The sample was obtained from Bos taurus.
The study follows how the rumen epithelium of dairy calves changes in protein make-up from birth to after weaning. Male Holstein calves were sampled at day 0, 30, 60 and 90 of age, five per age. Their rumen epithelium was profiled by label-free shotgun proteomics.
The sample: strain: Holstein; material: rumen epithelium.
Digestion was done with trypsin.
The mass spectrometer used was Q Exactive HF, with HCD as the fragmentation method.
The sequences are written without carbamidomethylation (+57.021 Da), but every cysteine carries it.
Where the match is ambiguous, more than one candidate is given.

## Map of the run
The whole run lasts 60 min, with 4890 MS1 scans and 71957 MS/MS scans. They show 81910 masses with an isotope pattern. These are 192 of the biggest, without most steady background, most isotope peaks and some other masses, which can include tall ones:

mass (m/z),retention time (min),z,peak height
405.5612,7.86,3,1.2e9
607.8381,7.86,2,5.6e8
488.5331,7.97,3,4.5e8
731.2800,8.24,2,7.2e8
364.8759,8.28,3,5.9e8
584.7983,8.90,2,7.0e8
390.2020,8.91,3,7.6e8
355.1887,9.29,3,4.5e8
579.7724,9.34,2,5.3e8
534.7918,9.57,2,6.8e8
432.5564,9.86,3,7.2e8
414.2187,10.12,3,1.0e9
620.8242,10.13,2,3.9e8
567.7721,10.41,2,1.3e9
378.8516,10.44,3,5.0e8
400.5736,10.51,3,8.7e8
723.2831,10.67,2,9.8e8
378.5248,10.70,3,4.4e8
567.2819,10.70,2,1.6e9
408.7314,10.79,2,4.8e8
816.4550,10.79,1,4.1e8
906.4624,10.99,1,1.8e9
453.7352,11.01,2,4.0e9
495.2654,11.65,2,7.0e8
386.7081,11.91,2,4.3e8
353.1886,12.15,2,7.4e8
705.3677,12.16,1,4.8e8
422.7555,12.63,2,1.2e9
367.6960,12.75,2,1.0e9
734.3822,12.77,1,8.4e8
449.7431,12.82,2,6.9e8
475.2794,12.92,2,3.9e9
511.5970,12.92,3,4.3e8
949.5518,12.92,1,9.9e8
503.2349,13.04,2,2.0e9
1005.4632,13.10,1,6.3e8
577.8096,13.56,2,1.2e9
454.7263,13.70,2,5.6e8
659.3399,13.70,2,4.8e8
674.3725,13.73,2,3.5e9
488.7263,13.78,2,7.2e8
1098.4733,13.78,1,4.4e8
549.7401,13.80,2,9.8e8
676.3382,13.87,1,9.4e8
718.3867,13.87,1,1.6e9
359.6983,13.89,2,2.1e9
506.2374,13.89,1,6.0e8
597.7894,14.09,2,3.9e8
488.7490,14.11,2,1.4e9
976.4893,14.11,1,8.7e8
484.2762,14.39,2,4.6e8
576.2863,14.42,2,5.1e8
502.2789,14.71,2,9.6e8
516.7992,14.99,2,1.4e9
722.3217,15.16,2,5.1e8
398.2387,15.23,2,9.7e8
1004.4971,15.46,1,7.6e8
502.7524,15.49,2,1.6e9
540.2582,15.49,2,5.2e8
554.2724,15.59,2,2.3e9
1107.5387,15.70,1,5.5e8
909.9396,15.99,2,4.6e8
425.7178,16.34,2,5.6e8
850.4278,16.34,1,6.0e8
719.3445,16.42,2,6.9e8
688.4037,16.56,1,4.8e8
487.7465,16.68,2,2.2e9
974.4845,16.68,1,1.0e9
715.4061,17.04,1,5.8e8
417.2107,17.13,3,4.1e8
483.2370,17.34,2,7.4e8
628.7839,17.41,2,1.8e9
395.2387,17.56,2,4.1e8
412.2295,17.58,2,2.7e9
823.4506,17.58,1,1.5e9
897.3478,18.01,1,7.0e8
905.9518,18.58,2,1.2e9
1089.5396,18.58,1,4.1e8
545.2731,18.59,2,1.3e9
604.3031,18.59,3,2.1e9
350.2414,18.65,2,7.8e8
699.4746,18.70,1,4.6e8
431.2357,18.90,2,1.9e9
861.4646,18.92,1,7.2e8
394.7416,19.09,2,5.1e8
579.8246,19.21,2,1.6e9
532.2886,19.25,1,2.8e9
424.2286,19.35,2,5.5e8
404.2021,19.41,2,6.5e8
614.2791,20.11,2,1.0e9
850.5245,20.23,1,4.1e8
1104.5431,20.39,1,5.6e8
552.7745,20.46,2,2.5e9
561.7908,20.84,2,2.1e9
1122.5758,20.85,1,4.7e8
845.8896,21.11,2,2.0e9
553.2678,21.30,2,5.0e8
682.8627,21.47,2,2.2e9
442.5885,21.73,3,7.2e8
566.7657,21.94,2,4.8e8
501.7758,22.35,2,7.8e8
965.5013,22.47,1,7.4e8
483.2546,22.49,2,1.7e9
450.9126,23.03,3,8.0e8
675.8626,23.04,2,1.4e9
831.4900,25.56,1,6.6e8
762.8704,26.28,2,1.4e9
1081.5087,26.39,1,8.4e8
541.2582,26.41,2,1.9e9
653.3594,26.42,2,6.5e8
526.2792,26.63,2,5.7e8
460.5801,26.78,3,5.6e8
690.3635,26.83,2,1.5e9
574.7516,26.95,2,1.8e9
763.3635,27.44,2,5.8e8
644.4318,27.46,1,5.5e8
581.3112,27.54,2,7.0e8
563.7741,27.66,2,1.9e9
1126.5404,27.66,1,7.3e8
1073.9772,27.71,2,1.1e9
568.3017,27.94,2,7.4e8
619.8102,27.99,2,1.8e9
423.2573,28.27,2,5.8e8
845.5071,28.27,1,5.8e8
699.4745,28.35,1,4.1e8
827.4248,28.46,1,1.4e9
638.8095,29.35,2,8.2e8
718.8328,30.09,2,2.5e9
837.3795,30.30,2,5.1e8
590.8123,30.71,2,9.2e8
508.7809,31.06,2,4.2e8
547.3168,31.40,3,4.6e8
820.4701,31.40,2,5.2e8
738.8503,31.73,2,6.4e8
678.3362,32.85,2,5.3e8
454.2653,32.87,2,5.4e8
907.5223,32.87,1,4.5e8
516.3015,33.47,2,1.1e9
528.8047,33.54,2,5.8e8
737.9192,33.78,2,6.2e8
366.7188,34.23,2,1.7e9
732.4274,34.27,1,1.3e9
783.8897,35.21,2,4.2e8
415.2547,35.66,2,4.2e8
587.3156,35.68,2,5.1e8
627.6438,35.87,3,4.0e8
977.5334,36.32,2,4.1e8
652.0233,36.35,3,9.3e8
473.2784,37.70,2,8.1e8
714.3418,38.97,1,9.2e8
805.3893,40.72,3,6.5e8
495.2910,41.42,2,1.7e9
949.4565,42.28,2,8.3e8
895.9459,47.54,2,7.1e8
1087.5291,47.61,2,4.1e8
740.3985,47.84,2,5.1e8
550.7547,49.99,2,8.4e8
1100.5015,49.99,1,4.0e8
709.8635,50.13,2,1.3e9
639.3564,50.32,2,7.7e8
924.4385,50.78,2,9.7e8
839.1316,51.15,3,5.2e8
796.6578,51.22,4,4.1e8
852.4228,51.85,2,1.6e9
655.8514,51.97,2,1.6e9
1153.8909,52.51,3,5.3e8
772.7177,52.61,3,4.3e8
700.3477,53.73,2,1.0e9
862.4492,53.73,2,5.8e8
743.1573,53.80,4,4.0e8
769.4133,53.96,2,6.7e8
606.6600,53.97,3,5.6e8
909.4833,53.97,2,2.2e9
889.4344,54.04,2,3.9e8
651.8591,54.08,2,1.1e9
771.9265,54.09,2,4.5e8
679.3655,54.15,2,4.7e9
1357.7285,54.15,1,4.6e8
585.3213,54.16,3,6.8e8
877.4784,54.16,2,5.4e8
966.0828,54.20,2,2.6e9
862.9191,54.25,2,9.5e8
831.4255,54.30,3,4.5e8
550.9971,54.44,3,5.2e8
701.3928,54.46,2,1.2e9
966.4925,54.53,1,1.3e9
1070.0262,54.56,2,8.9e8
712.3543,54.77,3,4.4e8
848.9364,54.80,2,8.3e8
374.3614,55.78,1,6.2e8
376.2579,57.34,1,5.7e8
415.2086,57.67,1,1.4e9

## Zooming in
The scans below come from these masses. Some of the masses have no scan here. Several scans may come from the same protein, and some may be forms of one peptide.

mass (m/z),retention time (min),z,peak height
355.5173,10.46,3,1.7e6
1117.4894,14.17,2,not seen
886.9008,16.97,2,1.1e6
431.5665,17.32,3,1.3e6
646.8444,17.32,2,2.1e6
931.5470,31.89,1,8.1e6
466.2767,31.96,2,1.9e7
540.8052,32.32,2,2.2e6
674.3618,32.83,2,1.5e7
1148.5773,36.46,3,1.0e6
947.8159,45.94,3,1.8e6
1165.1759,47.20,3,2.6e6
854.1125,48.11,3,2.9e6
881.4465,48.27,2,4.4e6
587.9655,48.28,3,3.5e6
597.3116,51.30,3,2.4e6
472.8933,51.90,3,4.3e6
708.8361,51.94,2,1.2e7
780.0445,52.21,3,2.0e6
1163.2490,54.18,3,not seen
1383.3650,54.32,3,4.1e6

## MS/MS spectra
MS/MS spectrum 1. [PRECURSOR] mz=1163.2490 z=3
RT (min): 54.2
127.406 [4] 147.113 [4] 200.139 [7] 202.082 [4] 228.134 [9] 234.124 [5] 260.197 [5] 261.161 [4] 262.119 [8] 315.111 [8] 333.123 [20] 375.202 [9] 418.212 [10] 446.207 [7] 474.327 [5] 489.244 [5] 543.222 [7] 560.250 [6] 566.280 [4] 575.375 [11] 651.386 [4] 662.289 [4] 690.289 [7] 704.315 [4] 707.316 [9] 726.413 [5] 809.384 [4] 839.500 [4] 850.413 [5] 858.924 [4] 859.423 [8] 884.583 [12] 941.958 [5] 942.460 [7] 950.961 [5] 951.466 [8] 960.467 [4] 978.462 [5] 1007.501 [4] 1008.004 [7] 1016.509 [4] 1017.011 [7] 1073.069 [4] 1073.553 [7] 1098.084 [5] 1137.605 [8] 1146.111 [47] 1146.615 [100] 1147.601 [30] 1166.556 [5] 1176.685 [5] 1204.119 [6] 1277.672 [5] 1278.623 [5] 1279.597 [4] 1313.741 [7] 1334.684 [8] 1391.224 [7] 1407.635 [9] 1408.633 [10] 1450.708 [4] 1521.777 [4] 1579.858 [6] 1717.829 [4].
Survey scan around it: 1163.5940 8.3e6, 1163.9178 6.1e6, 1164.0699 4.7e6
Plausible peptides: {"MSNINFLNFDPPIEEFHQ(+0.98)HYEPLVTTLIK": "strong, 90%"}
Matched peaks:
147.11,y1
200.14,int(NI-CO)
202.08,int(SN)
228.13,int(NI)
234.12,int(NF-CO)
260.20,y2
261.16,int(FL)
262.12,int(NF)
315.11,b3-H2O
333.12,b3
375.20,int(INF)
418.21,a4
446.21,b4
474.33,y4
489.24,int(NINF)
543.22,b5-NH3
560.25,b5
566.28,int(PPIEE)
575.38,y5
690.29,b6-NH3
707.32,b6
884.58,y8
1098.08,y18²⁺
1137.61,y19-H2O²⁺
1146.62,y19²⁺
1176.69,y10
1204.12,y20²⁺
1277.67,y21²⁺
1313.74,y11
1334.68,y22²⁺
1391.22,y23²⁺
1407.64,b23²⁺
1521.78,y25²⁺
1579.86,y13

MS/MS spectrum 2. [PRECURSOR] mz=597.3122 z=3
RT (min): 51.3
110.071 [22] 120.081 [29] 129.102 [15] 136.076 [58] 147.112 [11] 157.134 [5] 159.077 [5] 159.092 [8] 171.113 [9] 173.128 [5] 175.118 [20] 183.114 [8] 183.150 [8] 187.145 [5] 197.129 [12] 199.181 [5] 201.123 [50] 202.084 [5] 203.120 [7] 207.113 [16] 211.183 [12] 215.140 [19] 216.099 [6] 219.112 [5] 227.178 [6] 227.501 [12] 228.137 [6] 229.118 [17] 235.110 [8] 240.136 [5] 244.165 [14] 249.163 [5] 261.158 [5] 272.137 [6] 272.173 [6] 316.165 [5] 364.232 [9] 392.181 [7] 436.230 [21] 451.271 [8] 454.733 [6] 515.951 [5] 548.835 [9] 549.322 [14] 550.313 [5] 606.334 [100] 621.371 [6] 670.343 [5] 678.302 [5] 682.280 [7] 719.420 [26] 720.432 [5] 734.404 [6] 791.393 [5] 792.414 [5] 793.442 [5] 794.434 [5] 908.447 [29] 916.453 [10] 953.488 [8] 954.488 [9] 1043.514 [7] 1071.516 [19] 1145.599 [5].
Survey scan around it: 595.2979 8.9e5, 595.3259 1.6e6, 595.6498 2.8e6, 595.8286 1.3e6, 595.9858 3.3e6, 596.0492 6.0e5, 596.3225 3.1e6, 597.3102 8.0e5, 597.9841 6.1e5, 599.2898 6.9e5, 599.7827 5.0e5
Plausible peptides: {"LLHSLGGDDYLGLFNR": "very strong, 99%"}
Matched peaks:
110.07,immonium H
120.08,immonium F
136.08,immonium Y
171.11,int(LG)
173.13,int(SL-CO)
175.12,y1
183.11,int(SL-H2O)
199.18,a2
201.12,int(SL)
227.18,b2
261.16,int(LF)
272.14,y2-NH3
364.23,b3
392.18,int(DYL)
436.23,y3
451.27,b4
454.73,b9²⁺
549.32,y4
606.33,y5
621.37,b6
670.34,y12²⁺
719.42,y6
908.45,b9
1043.51,a10
1071.52,b10

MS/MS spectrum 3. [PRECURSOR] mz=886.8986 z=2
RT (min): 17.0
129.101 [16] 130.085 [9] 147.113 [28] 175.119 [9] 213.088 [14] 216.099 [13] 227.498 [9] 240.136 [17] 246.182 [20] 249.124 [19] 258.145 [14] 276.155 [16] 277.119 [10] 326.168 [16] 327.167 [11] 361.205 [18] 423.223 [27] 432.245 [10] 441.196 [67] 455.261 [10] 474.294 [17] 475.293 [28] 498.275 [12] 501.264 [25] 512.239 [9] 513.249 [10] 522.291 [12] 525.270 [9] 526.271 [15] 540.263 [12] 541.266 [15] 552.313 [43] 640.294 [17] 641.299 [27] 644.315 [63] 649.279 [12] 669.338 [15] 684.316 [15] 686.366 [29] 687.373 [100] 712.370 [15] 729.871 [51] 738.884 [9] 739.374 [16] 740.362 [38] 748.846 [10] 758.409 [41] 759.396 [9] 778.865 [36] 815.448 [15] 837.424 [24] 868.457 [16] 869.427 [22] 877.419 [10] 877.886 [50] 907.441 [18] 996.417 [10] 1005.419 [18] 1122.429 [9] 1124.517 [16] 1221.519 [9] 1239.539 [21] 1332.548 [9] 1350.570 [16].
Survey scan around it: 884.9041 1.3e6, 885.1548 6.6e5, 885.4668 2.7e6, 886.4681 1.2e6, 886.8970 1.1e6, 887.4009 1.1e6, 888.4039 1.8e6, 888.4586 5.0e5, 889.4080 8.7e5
Plausible peptides: {"EFEKDKDDDEVFEK": "very strong, 99%"}
Matched peaks:
129.10,y1-H2O
130.09,y1-NH3
147.11,y1
249.12,a2
258.15,y2-H2O
276.16,y2
277.12,b2
423.22,y3
441.20,y7²⁺
501.26,int(EKDK)
522.29,y4
649.28,b5
684.32,y11²⁺
748.85,y12²⁺
877.89,p-H2O²⁺
996.42,y8
1124.52,y9
1221.52,y10-H2O
1239.54,y10
1332.55,b11-H2O
1350.57,b11

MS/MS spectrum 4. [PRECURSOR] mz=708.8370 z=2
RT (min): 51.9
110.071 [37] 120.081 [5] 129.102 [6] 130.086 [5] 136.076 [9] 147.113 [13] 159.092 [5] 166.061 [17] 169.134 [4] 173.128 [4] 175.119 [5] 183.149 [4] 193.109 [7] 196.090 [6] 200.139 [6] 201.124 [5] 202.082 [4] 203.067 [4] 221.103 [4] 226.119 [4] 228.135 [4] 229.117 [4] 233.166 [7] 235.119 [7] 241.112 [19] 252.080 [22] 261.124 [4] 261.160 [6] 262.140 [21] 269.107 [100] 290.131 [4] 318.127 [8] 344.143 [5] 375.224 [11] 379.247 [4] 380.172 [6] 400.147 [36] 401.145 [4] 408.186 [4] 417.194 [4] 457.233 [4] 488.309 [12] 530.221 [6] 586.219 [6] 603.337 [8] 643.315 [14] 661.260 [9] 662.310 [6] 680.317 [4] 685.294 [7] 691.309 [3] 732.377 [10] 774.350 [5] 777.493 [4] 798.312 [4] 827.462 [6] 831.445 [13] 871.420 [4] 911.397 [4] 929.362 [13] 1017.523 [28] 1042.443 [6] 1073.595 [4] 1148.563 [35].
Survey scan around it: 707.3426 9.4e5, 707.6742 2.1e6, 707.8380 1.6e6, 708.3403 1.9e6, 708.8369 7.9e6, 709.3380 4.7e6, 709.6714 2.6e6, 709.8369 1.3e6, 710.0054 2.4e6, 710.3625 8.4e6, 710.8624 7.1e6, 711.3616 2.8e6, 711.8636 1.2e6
Plausible peptides: {"MHMWVEDILDK": "very strong, 99%"}
Matched peaks:
110.07,immonium H
129.10,y1-H2O
130.09,y1-NH3
147.11,y1
159.09,immonium W
201.12,int(VE-CO)
229.12,int(VE)
241.11,a2
262.14,y2
269.11,b2
290.13,int(MW-CO)
318.13,int(MW)
344.14,int(VED)
375.22,y3
400.15,b3
417.19,int(MWV)
488.31,y4
530.22,int(WVED)
586.22,b4
603.34,y5
643.32,y10²⁺
685.29,b5
732.38,y6
831.45,y7
929.36,b7
1017.52,y8
1042.44,b8
1148.56,y9

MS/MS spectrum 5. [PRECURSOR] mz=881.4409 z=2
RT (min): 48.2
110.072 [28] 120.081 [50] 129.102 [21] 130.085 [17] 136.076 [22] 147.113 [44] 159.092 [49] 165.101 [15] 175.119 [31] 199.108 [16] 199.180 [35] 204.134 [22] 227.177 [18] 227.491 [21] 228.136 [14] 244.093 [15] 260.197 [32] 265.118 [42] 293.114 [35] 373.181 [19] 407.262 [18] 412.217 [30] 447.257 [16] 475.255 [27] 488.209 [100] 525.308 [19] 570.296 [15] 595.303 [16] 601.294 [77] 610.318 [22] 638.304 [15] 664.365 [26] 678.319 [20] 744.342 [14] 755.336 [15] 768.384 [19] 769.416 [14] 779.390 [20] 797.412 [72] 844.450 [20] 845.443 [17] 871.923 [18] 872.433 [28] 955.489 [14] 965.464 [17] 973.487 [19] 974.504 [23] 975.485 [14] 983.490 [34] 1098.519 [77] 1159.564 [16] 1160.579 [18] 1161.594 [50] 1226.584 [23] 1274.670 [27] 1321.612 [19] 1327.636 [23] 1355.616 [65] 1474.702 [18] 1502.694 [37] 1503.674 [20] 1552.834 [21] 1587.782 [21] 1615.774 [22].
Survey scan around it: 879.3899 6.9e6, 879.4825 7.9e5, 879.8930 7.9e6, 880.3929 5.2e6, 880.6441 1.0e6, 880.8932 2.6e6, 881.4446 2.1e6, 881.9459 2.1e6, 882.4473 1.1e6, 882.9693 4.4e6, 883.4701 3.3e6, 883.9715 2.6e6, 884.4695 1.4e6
Plausible peptides: {"RTDDIPVWDQEFLK": "very strong, 99%"}
Matched peaks:
120.08,immonium F
129.10,y1-H2O
130.09,y1-NH3
147.11,y1
159.09,immonium W
244.09,int(DQ)
260.20,y2
373.18,b3
407.26,y3
488.21,b4
601.29,b5
664.37,y5
678.32,b11²⁺
744.34,y12-NH3²⁺
755.34,int(PVWDQE)
769.42,a7
779.39,y6
797.41,b7
872.43,p-H2O²⁺
965.46,y7
983.49,b8
1098.52,b9
1161.59,y9
1226.58,b10
1274.67,y10
1355.62,b11
1474.70,a12
1502.69,b12
1587.78,y13-H2O
1615.77,b13

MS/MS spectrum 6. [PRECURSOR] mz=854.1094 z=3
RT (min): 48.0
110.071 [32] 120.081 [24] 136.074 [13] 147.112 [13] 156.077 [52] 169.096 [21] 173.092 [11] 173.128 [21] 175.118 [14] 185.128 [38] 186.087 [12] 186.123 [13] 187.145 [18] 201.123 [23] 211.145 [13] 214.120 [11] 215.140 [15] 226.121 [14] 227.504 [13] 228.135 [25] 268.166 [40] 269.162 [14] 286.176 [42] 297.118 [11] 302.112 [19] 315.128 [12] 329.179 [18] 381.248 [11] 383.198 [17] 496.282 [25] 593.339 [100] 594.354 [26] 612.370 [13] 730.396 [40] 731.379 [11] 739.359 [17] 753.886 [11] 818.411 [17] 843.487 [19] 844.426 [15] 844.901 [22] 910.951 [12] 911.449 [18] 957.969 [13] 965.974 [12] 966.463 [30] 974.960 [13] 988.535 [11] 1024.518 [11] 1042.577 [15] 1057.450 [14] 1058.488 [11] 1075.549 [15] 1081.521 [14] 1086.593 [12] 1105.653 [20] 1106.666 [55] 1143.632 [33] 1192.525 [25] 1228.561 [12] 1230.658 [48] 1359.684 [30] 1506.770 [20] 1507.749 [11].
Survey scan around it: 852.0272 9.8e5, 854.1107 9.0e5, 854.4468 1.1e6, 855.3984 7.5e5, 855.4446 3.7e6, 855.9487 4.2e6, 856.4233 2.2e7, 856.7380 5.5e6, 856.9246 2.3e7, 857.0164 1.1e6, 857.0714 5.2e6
Plausible peptides: {"LATLNVQGQEFESGGSVIHPLNLH": "very strong, 99%"}
Matched peaks:
110.07,immonium H
120.08,immonium F
156.08,y1
173.09,int(AT)
185.13,b2
186.09,int(QG)
186.12,int(NV-CO)
187.15,int(TL-CO)
211.15,int(PL)
214.12,int(NV)
215.14,int(TL)
228.14,int(LN)
268.17,b3-H2O
269.16,y2
286.18,b3
297.12,int(GQE-H2O)
315.13,int(GQE)
329.18,int(TLN)
381.25,b4-H2O
383.20,y3
496.28,y4
593.34,y5
594.35,b6-H2O
612.37,b6
730.40,y6
753.89,y14²⁺
818.41,y15²⁺
843.49,y7
910.95,y17²⁺
911.45,y17²⁺+i
965.97,y18-H2O²⁺
966.46,y18-NH3²⁺
974.96,y18²⁺
1024.52,y19²⁺
1081.52,y20²⁺
1086.59,y10
1143.63,y11
1230.66,y12
1359.68,y13
1506.77,y14

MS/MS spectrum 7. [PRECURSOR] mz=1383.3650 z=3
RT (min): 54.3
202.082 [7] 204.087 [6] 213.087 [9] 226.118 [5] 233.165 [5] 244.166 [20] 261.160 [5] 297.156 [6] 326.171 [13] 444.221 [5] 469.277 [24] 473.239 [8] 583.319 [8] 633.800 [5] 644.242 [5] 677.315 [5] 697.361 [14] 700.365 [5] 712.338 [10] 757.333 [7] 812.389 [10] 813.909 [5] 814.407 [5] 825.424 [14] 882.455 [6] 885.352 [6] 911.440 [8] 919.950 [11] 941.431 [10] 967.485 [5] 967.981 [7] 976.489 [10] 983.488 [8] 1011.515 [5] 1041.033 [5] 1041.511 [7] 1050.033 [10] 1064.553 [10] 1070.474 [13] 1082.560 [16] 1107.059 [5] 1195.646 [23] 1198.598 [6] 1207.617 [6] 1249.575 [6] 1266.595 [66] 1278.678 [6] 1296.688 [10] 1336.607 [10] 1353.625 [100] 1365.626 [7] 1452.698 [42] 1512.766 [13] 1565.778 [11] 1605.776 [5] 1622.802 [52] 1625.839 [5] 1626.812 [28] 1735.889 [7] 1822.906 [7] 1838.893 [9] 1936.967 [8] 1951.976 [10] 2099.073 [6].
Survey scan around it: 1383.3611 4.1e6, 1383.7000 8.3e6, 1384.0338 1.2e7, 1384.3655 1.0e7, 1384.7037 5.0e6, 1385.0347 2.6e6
Plausible peptides: {"ALNEFHLGTVLTTDNPDLFINSIGLVSPVEEDNNPQPK": "very strong, 99%"}
Matched peaks:
202.08,int(NS)
213.09,int(PD)
226.12,int(PQ)
233.17,int(LF-CO)
244.17,y2
261.16,int(LF)
326.17,int(PDL)
469.28,y4
473.24,int(PDLF)
583.32,y5
633.80,y11²⁺
677.32,y12²⁺
697.36,y6
700.37,int(PDLFIN)
712.34,b6
812.39,y7
813.91,b15²⁺
814.41,b15²⁺+i
825.42,b7
911.44,b17-NH3²⁺
919.95,b17²⁺
941.43,y8
967.49,b18-H2O²⁺
967.98,b18-NH3²⁺
976.49,b18²⁺
983.49,b9
1041.51,b19-NH3²⁺
1050.03,b19²⁺
1064.55,b10-H2O
1070.47,y9
1082.56,b10
1195.65,b11
1198.60,b22-NH3²⁺
1249.58,y11-NH3
1266.60,y11
1278.68,b12-H2O
1296.69,b12
1336.61,y12-NH3
1353.63,y12
1452.70,y13
1512.77,b14
1565.78,y14
1605.78,y15-NH3
1622.80,y15
1626.81,b15
1735.89,y16
1822.91,y17
1838.89,b17
1936.97,y18
1951.98,b18

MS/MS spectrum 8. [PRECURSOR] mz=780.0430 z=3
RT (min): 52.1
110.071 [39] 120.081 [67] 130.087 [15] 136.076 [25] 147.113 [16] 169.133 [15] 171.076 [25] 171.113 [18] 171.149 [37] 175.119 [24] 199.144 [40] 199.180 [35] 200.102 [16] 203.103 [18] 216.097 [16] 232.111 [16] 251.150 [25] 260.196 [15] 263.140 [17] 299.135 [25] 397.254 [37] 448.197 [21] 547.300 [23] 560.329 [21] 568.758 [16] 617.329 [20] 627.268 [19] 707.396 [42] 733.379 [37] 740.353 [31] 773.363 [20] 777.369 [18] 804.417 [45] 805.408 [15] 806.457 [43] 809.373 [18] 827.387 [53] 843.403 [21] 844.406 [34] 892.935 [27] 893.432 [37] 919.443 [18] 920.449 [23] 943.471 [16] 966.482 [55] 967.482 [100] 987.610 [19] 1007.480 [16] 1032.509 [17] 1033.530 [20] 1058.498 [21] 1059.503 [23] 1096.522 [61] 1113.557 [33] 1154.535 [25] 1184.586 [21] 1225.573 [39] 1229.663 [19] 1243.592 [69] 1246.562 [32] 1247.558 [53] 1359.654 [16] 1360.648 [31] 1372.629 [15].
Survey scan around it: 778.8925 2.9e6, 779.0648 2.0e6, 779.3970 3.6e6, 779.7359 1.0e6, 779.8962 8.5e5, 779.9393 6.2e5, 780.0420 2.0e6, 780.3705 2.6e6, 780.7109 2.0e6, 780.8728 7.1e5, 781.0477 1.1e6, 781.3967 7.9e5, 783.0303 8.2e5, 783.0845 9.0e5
Plausible peptides: {"TTDTAHLSPTEAFCVFYHLK": "very strong, 99%"}
Matched peaks:
110.07,immonium H
120.08,immonium F
130.09,y1-NH3
136.08,immonium Y
147.11,y1
203.10,b2
251.15,int(HL)
260.20,y2
397.25,y3
448.20,int(FYH)
560.33,y4
568.76,b11-H2O²⁺
627.27,b6
707.40,y5
740.35,b7
806.46,y6
809.37,b8-H2O
827.39,b8
966.48,y7
1007.48,b10-H2O
1059.50,y18-H2O²⁺
1096.52,b19²⁺
1113.56,y8
1154.54,b11
1184.59,y9
1225.57,b12
1372.63,b13
Likely also present: STQFEYAWCLVR (2+, m/z 780.37): y1 175.12, y4 547.30, y5 733.38, y6 804.42, y7 967.48, y9 1243.59

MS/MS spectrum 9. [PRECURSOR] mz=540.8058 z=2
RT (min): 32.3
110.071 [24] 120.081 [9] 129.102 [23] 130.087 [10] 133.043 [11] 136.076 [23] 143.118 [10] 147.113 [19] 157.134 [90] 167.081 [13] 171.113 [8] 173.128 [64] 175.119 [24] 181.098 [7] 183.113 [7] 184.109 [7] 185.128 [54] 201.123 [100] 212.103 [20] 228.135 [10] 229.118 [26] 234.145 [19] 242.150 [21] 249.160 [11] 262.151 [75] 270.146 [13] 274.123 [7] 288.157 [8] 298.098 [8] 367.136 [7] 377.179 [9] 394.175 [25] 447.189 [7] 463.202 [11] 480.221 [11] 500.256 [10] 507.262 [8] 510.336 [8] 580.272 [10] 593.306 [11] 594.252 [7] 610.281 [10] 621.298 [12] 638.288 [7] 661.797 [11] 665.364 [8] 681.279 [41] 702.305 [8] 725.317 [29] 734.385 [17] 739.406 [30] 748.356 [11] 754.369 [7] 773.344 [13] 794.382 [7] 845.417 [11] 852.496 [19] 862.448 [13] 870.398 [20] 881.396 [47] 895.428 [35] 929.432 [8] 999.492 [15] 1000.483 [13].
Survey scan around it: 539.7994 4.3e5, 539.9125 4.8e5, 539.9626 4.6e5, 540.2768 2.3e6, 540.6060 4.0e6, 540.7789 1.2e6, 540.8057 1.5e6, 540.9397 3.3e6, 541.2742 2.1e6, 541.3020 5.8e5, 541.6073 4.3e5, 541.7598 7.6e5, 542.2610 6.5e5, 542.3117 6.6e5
Plausible peptides: {"LDIVHENLK": "very weak, 30%"}
Matched peaks:
110.07,immonium H
129.10,y1-H2O
130.09,y1-NH3
147.11,y1
201.12,a2
229.12,b2
739.41,y6
852.50,y7
Likely also present: SISISMAGCR (2+, m/z 541.26): y1 175.12, b3 288.16, y5 594.25, y6 681.28, y8 881.40

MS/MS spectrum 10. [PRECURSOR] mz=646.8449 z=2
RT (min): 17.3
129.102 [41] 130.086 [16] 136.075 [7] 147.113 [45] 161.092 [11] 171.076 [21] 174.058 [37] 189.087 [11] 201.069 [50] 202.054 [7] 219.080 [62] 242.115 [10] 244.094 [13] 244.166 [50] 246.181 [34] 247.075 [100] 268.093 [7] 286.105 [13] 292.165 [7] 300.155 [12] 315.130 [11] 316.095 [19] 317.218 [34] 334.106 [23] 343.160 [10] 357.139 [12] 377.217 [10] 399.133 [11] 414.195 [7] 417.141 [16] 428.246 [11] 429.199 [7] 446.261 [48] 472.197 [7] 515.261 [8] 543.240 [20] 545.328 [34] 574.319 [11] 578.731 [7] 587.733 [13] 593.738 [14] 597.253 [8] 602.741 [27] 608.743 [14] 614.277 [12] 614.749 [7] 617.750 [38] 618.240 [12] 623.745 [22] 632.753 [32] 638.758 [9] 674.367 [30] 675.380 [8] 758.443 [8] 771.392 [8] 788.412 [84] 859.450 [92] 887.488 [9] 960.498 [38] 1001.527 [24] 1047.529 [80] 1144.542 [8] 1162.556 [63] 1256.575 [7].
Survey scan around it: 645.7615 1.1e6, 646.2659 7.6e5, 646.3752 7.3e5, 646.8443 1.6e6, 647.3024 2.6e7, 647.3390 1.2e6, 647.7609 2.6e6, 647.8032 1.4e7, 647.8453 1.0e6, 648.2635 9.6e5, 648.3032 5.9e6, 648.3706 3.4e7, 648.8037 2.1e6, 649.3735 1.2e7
Plausible peptides: {"YKNEALGVGDVK": "very strong, 99%"}
Matched peaks:
129.10,y1-H2O
130.09,y1-NH3
136.08,immonium Y
147.11,y1
246.18,y2
292.17,b2
515.26,b10-H2O²⁺
574.32,y6
758.44,y8
887.49,y9
1001.53,y10
Likely also present: MDSTANEVEAVK (2+, m/z 647.30): b2 247.08, y3 317.22, b3 334.11, y4 446.26, y5 545.33, y7 788.41, y8 859.45, y9 960.50, y10 1047.53, y11 1162.56

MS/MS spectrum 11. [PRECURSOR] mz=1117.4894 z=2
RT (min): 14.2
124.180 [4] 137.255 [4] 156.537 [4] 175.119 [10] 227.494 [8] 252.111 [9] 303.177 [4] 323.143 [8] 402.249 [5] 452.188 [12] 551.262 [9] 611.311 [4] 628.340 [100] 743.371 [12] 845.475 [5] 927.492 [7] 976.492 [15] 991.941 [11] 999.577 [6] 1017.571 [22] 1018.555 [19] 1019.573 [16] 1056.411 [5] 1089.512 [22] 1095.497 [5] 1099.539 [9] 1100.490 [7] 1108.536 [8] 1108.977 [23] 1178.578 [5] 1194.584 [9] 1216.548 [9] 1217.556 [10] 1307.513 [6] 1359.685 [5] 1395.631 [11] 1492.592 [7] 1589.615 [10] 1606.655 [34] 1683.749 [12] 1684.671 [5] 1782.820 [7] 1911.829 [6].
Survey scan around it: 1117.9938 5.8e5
Plausible peptides: {"NHAEVCQGCHNAIDPEVQR": "very strong, 99%"}
Matched peaks:
175.12,y1
252.11,b2
303.18,y2
323.14,b3
402.25,y3
452.19,b4
551.26,b5
611.31,y5-NH3
628.34,y5
743.37,y6
927.49,y8
991.94,y17²⁺
1056.41,b9
1108.98,p-NH3²⁺
1178.58,y10
1307.51,b11
1395.63,y12
1589.62,b14-NH3
1606.66,b14
1683.75,y14
1782.82,y15
1911.83,y16

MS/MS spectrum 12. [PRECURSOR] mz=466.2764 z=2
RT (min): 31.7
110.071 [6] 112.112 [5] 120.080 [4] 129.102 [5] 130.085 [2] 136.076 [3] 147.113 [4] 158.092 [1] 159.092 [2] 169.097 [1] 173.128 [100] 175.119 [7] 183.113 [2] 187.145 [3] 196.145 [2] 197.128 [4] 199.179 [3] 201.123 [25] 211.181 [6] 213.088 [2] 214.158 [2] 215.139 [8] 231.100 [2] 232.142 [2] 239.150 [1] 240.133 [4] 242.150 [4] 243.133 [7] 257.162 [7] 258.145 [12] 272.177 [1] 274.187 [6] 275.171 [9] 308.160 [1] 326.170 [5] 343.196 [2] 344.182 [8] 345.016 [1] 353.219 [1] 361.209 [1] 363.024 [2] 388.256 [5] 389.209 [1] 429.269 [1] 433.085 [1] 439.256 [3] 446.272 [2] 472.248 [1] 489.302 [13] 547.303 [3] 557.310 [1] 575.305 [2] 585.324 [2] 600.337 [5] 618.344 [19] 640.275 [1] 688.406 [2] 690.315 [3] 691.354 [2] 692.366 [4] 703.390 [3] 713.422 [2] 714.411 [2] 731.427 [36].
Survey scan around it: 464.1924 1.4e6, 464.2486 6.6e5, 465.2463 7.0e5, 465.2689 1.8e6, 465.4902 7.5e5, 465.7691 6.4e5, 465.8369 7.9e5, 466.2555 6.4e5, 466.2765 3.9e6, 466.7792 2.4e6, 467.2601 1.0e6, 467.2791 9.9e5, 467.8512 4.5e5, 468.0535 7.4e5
Plausible peptides: {"SLLETLQK": "very strong, 99%"}
Matched peaks:
129.10,y1-H2O
130.09,y1-NH3
147.11,y1
173.13,a2
183.11,b2-H2O
187.15,int(TL-CO)
197.13,int(TL-H2O)
201.12,b2
215.14,int(TL)
242.15,int(LQ)
243.13,int(LE)
257.16,y2-H2O
258.15,y2-NH3
275.17,y2
326.17,int(LET-H2O)
343.20,int(TLQ)
344.18,int(LET)
388.26,y3
489.30,y4
600.34,y5-H2O
618.34,y5
713.42,y6-H2O
731.43,y6

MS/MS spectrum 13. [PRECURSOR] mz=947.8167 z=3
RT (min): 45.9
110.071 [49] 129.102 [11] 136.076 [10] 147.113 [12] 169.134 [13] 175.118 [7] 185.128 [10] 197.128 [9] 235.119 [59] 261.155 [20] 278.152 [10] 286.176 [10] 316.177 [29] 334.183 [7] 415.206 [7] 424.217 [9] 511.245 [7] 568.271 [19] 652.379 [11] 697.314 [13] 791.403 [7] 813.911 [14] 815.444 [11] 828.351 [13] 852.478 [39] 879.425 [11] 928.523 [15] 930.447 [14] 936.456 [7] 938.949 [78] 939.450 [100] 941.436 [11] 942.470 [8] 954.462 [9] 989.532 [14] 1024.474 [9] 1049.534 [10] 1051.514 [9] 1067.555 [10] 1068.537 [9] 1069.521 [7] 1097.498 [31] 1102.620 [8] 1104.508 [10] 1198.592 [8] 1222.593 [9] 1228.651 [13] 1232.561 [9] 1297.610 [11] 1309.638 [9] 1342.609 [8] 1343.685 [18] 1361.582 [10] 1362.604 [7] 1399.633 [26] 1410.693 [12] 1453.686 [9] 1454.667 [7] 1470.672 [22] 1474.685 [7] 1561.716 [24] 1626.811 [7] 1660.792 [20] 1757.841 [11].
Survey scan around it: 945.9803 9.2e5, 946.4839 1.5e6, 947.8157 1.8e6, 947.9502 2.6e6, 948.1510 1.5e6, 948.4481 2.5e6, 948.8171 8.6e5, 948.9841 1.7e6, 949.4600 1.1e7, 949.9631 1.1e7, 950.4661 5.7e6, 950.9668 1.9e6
Plausible peptides: {"LATLNVQGQEFESGGSVIHPLNLHMK with a sodium ion in place of a proton (+21.982 Da); the site is not settled": "weak, 40%"}
Matched peaks:
110.07,immonium H
129.10,y1-H2O
147.11,y1
185.13,b2
278.15,y2
286.18,b3
852.48,y7
989.53,y8
1051.51,y19²⁺
1102.62,y9

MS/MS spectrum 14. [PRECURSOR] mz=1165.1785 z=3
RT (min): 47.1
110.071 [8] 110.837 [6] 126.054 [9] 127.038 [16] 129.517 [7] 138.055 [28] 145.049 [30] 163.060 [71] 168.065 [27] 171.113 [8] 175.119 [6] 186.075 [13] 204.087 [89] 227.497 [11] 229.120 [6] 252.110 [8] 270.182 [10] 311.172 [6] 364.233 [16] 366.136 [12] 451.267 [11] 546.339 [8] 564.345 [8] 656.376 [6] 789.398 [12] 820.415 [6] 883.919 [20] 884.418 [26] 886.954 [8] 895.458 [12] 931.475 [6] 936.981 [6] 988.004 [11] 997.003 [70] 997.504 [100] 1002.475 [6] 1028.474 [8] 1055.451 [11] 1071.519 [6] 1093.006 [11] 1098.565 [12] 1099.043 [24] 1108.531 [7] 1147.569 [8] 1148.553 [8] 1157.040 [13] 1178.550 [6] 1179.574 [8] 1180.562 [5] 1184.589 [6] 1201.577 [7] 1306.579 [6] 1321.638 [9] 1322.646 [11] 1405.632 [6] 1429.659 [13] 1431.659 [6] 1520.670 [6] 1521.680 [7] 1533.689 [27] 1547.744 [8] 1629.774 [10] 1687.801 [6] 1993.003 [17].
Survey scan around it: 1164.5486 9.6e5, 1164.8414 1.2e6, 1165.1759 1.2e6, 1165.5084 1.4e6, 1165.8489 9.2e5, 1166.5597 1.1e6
Plausible peptides: {"LLHSLGGDDYLGLFN(+1702.58)R as its M+1 isotope": "strong, 90%"}
Matched peaks:
110.07,immonium H
138.06,HexNAc fragment
168.07,HexNAc-2H2O
171.11,int(LG)
175.12,y1
186.08,HexNAc-H2O
204.09,HexNAc
364.23,b3
366.14,HexHexNAc
451.27,b4
546.34,b5-H2O
564.35,b5
895.46,Y0²⁺
997.00,Y1²⁺
997.50,y8
1071.52,b10
1098.57,Y2²⁺
1179.57,Y3²⁺
1184.59,b11
1321.64,y12-H2O
1322.65,y12-NH3
1993.00,Y1

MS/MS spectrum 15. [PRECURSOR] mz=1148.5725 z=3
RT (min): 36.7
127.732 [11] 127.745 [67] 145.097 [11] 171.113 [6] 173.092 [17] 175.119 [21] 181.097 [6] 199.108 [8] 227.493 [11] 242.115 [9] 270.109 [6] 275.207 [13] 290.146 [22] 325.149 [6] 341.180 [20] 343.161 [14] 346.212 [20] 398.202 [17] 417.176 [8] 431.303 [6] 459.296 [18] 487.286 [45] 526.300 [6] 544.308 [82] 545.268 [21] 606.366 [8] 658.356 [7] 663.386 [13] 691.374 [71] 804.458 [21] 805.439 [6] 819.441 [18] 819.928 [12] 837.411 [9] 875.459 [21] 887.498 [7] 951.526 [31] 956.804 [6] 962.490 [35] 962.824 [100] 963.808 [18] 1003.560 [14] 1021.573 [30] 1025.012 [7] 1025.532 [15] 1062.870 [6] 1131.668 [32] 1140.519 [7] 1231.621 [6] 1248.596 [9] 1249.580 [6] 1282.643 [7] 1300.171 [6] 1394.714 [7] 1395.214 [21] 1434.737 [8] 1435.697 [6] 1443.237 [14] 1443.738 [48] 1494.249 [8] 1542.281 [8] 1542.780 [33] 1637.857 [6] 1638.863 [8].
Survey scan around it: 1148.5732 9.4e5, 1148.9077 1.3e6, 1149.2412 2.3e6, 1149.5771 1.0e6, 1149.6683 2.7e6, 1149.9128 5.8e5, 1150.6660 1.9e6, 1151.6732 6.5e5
Plausible peptides: {"TASTPTPPQTGGGLEPQAN(+0.98)GETPQVAVVVRPDDR": "weak, 40%"}
Matched peaks:
145.10,a2
173.09,b2
175.12,y1
242.12,b3-H2O
290.15,y2
343.16,b4-H2O
819.44,y15²⁺
1025.01,y19²⁺
1231.62,y24²⁺
1394.71,y27²⁺
1395.21,y27²⁺+i
1434.74,y28-NH3²⁺
1443.24,y28²⁺
1542.28,y30²⁺
1637.86,y15
1638.86,y15+i

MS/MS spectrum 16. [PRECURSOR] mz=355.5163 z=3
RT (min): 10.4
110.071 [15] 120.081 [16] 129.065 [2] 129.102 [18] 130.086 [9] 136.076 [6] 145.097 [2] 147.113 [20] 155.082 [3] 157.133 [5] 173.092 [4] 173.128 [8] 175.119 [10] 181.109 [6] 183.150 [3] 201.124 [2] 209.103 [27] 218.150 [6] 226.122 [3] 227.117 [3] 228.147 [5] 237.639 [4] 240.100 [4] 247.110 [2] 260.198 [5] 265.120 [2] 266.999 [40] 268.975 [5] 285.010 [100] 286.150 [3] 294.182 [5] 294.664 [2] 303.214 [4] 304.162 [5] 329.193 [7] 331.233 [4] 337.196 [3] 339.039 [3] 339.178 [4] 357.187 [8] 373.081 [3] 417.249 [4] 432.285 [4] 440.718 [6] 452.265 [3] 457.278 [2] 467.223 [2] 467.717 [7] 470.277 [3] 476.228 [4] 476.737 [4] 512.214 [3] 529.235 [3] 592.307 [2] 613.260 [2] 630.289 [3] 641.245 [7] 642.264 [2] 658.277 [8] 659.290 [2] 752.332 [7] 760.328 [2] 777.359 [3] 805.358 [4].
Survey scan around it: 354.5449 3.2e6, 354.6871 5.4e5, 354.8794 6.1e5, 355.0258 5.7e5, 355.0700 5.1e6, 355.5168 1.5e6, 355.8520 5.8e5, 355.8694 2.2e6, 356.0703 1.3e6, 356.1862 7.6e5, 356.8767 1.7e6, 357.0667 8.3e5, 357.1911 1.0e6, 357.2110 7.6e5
Compared with scan 5, the neutral mass is about 697.34 Da lighter. Shared peaks include that scan's y1 and y2. Shifted by that mass: that scan's b8 to 286.15 (b2 here), b10 to 529.24 (b4 here), b11 to 658.28 (b5 here), b12 to 805.36 (b6 here).
Plausible peptides: {"VWDQEFLK": "moderate, 75%"}
Matched peaks:
120.08,immonium F
129.10,y1-H2O
130.09,y1-NH3
147.11,y1
260.20,y2
286.15,b2
512.21,b4-NH3
529.24,b4
630.29,a5
641.25,b5-NH3
658.28,b5
805.36,b6

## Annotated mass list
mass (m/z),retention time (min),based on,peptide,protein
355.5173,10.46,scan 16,VWDQEFLK (uncertain),"SKP1, if the peptide is right"
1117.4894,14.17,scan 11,NHAEVCQGCHNAIDPEVQR,TES
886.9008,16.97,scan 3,EFEKDKDDDEVFEK,EIF4G1
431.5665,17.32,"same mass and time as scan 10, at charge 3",YKNEALGVGDVK,TES
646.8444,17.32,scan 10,YKNEALGVGDVK,TES
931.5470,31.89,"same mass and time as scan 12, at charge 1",SLLETLQK,PCYOX1
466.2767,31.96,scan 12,SLLETLQK,PCYOX1
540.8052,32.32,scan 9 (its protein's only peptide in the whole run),LDIVHENLK (only a guess),"CDK17, if the peptide is right (rests on one peptide)"
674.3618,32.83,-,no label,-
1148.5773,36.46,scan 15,TASTPTPPQTGGGLEPQAN(+0.98)GETPQVAVVVRPDDR (only a guess),"EIF4G1, if the peptide is right"
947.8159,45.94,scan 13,"LATLNVQGQEFESGGSVIHPLNLHMK, carrying a sodium ion in place of a proton (+21.982 Da) at an undetermined site (only a guess)","PCYOX1, if the peptide is right"
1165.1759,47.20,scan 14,LLHSLGGDDYLGLFN(+1702.58)R as its M+1 isotope,PCYOX1
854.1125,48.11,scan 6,LATLNVQGQEFESGGSVIHPLNLH,PCYOX1
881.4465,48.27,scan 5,RTDDIPVWDQEFLK,SKP1
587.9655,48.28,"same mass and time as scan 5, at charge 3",RTDDIPVWDQEFLK,SKP1
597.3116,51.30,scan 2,LLHSLGGDDYLGLFNR,PCYOX1
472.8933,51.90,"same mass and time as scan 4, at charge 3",MHMWVEDILDK,PCYOX1
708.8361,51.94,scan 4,MHMWVEDILDK,PCYOX1
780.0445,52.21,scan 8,TTDTAHLSPTEAFCVFYHLK,PSMG1
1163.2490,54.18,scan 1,MSNINFLNFDPPIEEFHQ(+0.98)HYEPLVTTLIK,PCYOX1
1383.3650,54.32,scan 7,ALNEFHLGTVLTTDNPDLFINSIGLVSPVEEDNNPQPK,PCYOX1

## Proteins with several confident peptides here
- Scans 1, 2, 4, 6, 7, 12 and 14: 6 peptides of Prenylcysteine oxidase 1 (PCYOX1, F1N2K1). These scans cover residues 78-101, 155-165, 185-208, 324-352 and 364-401 of its 508 residues. Scan 13 may belong here too.
- Scans 10 and 11: 2 peptides of Testin (TES, Q2YDE9). These scans cover residues 182-193 and 356-374 of its 421 residues.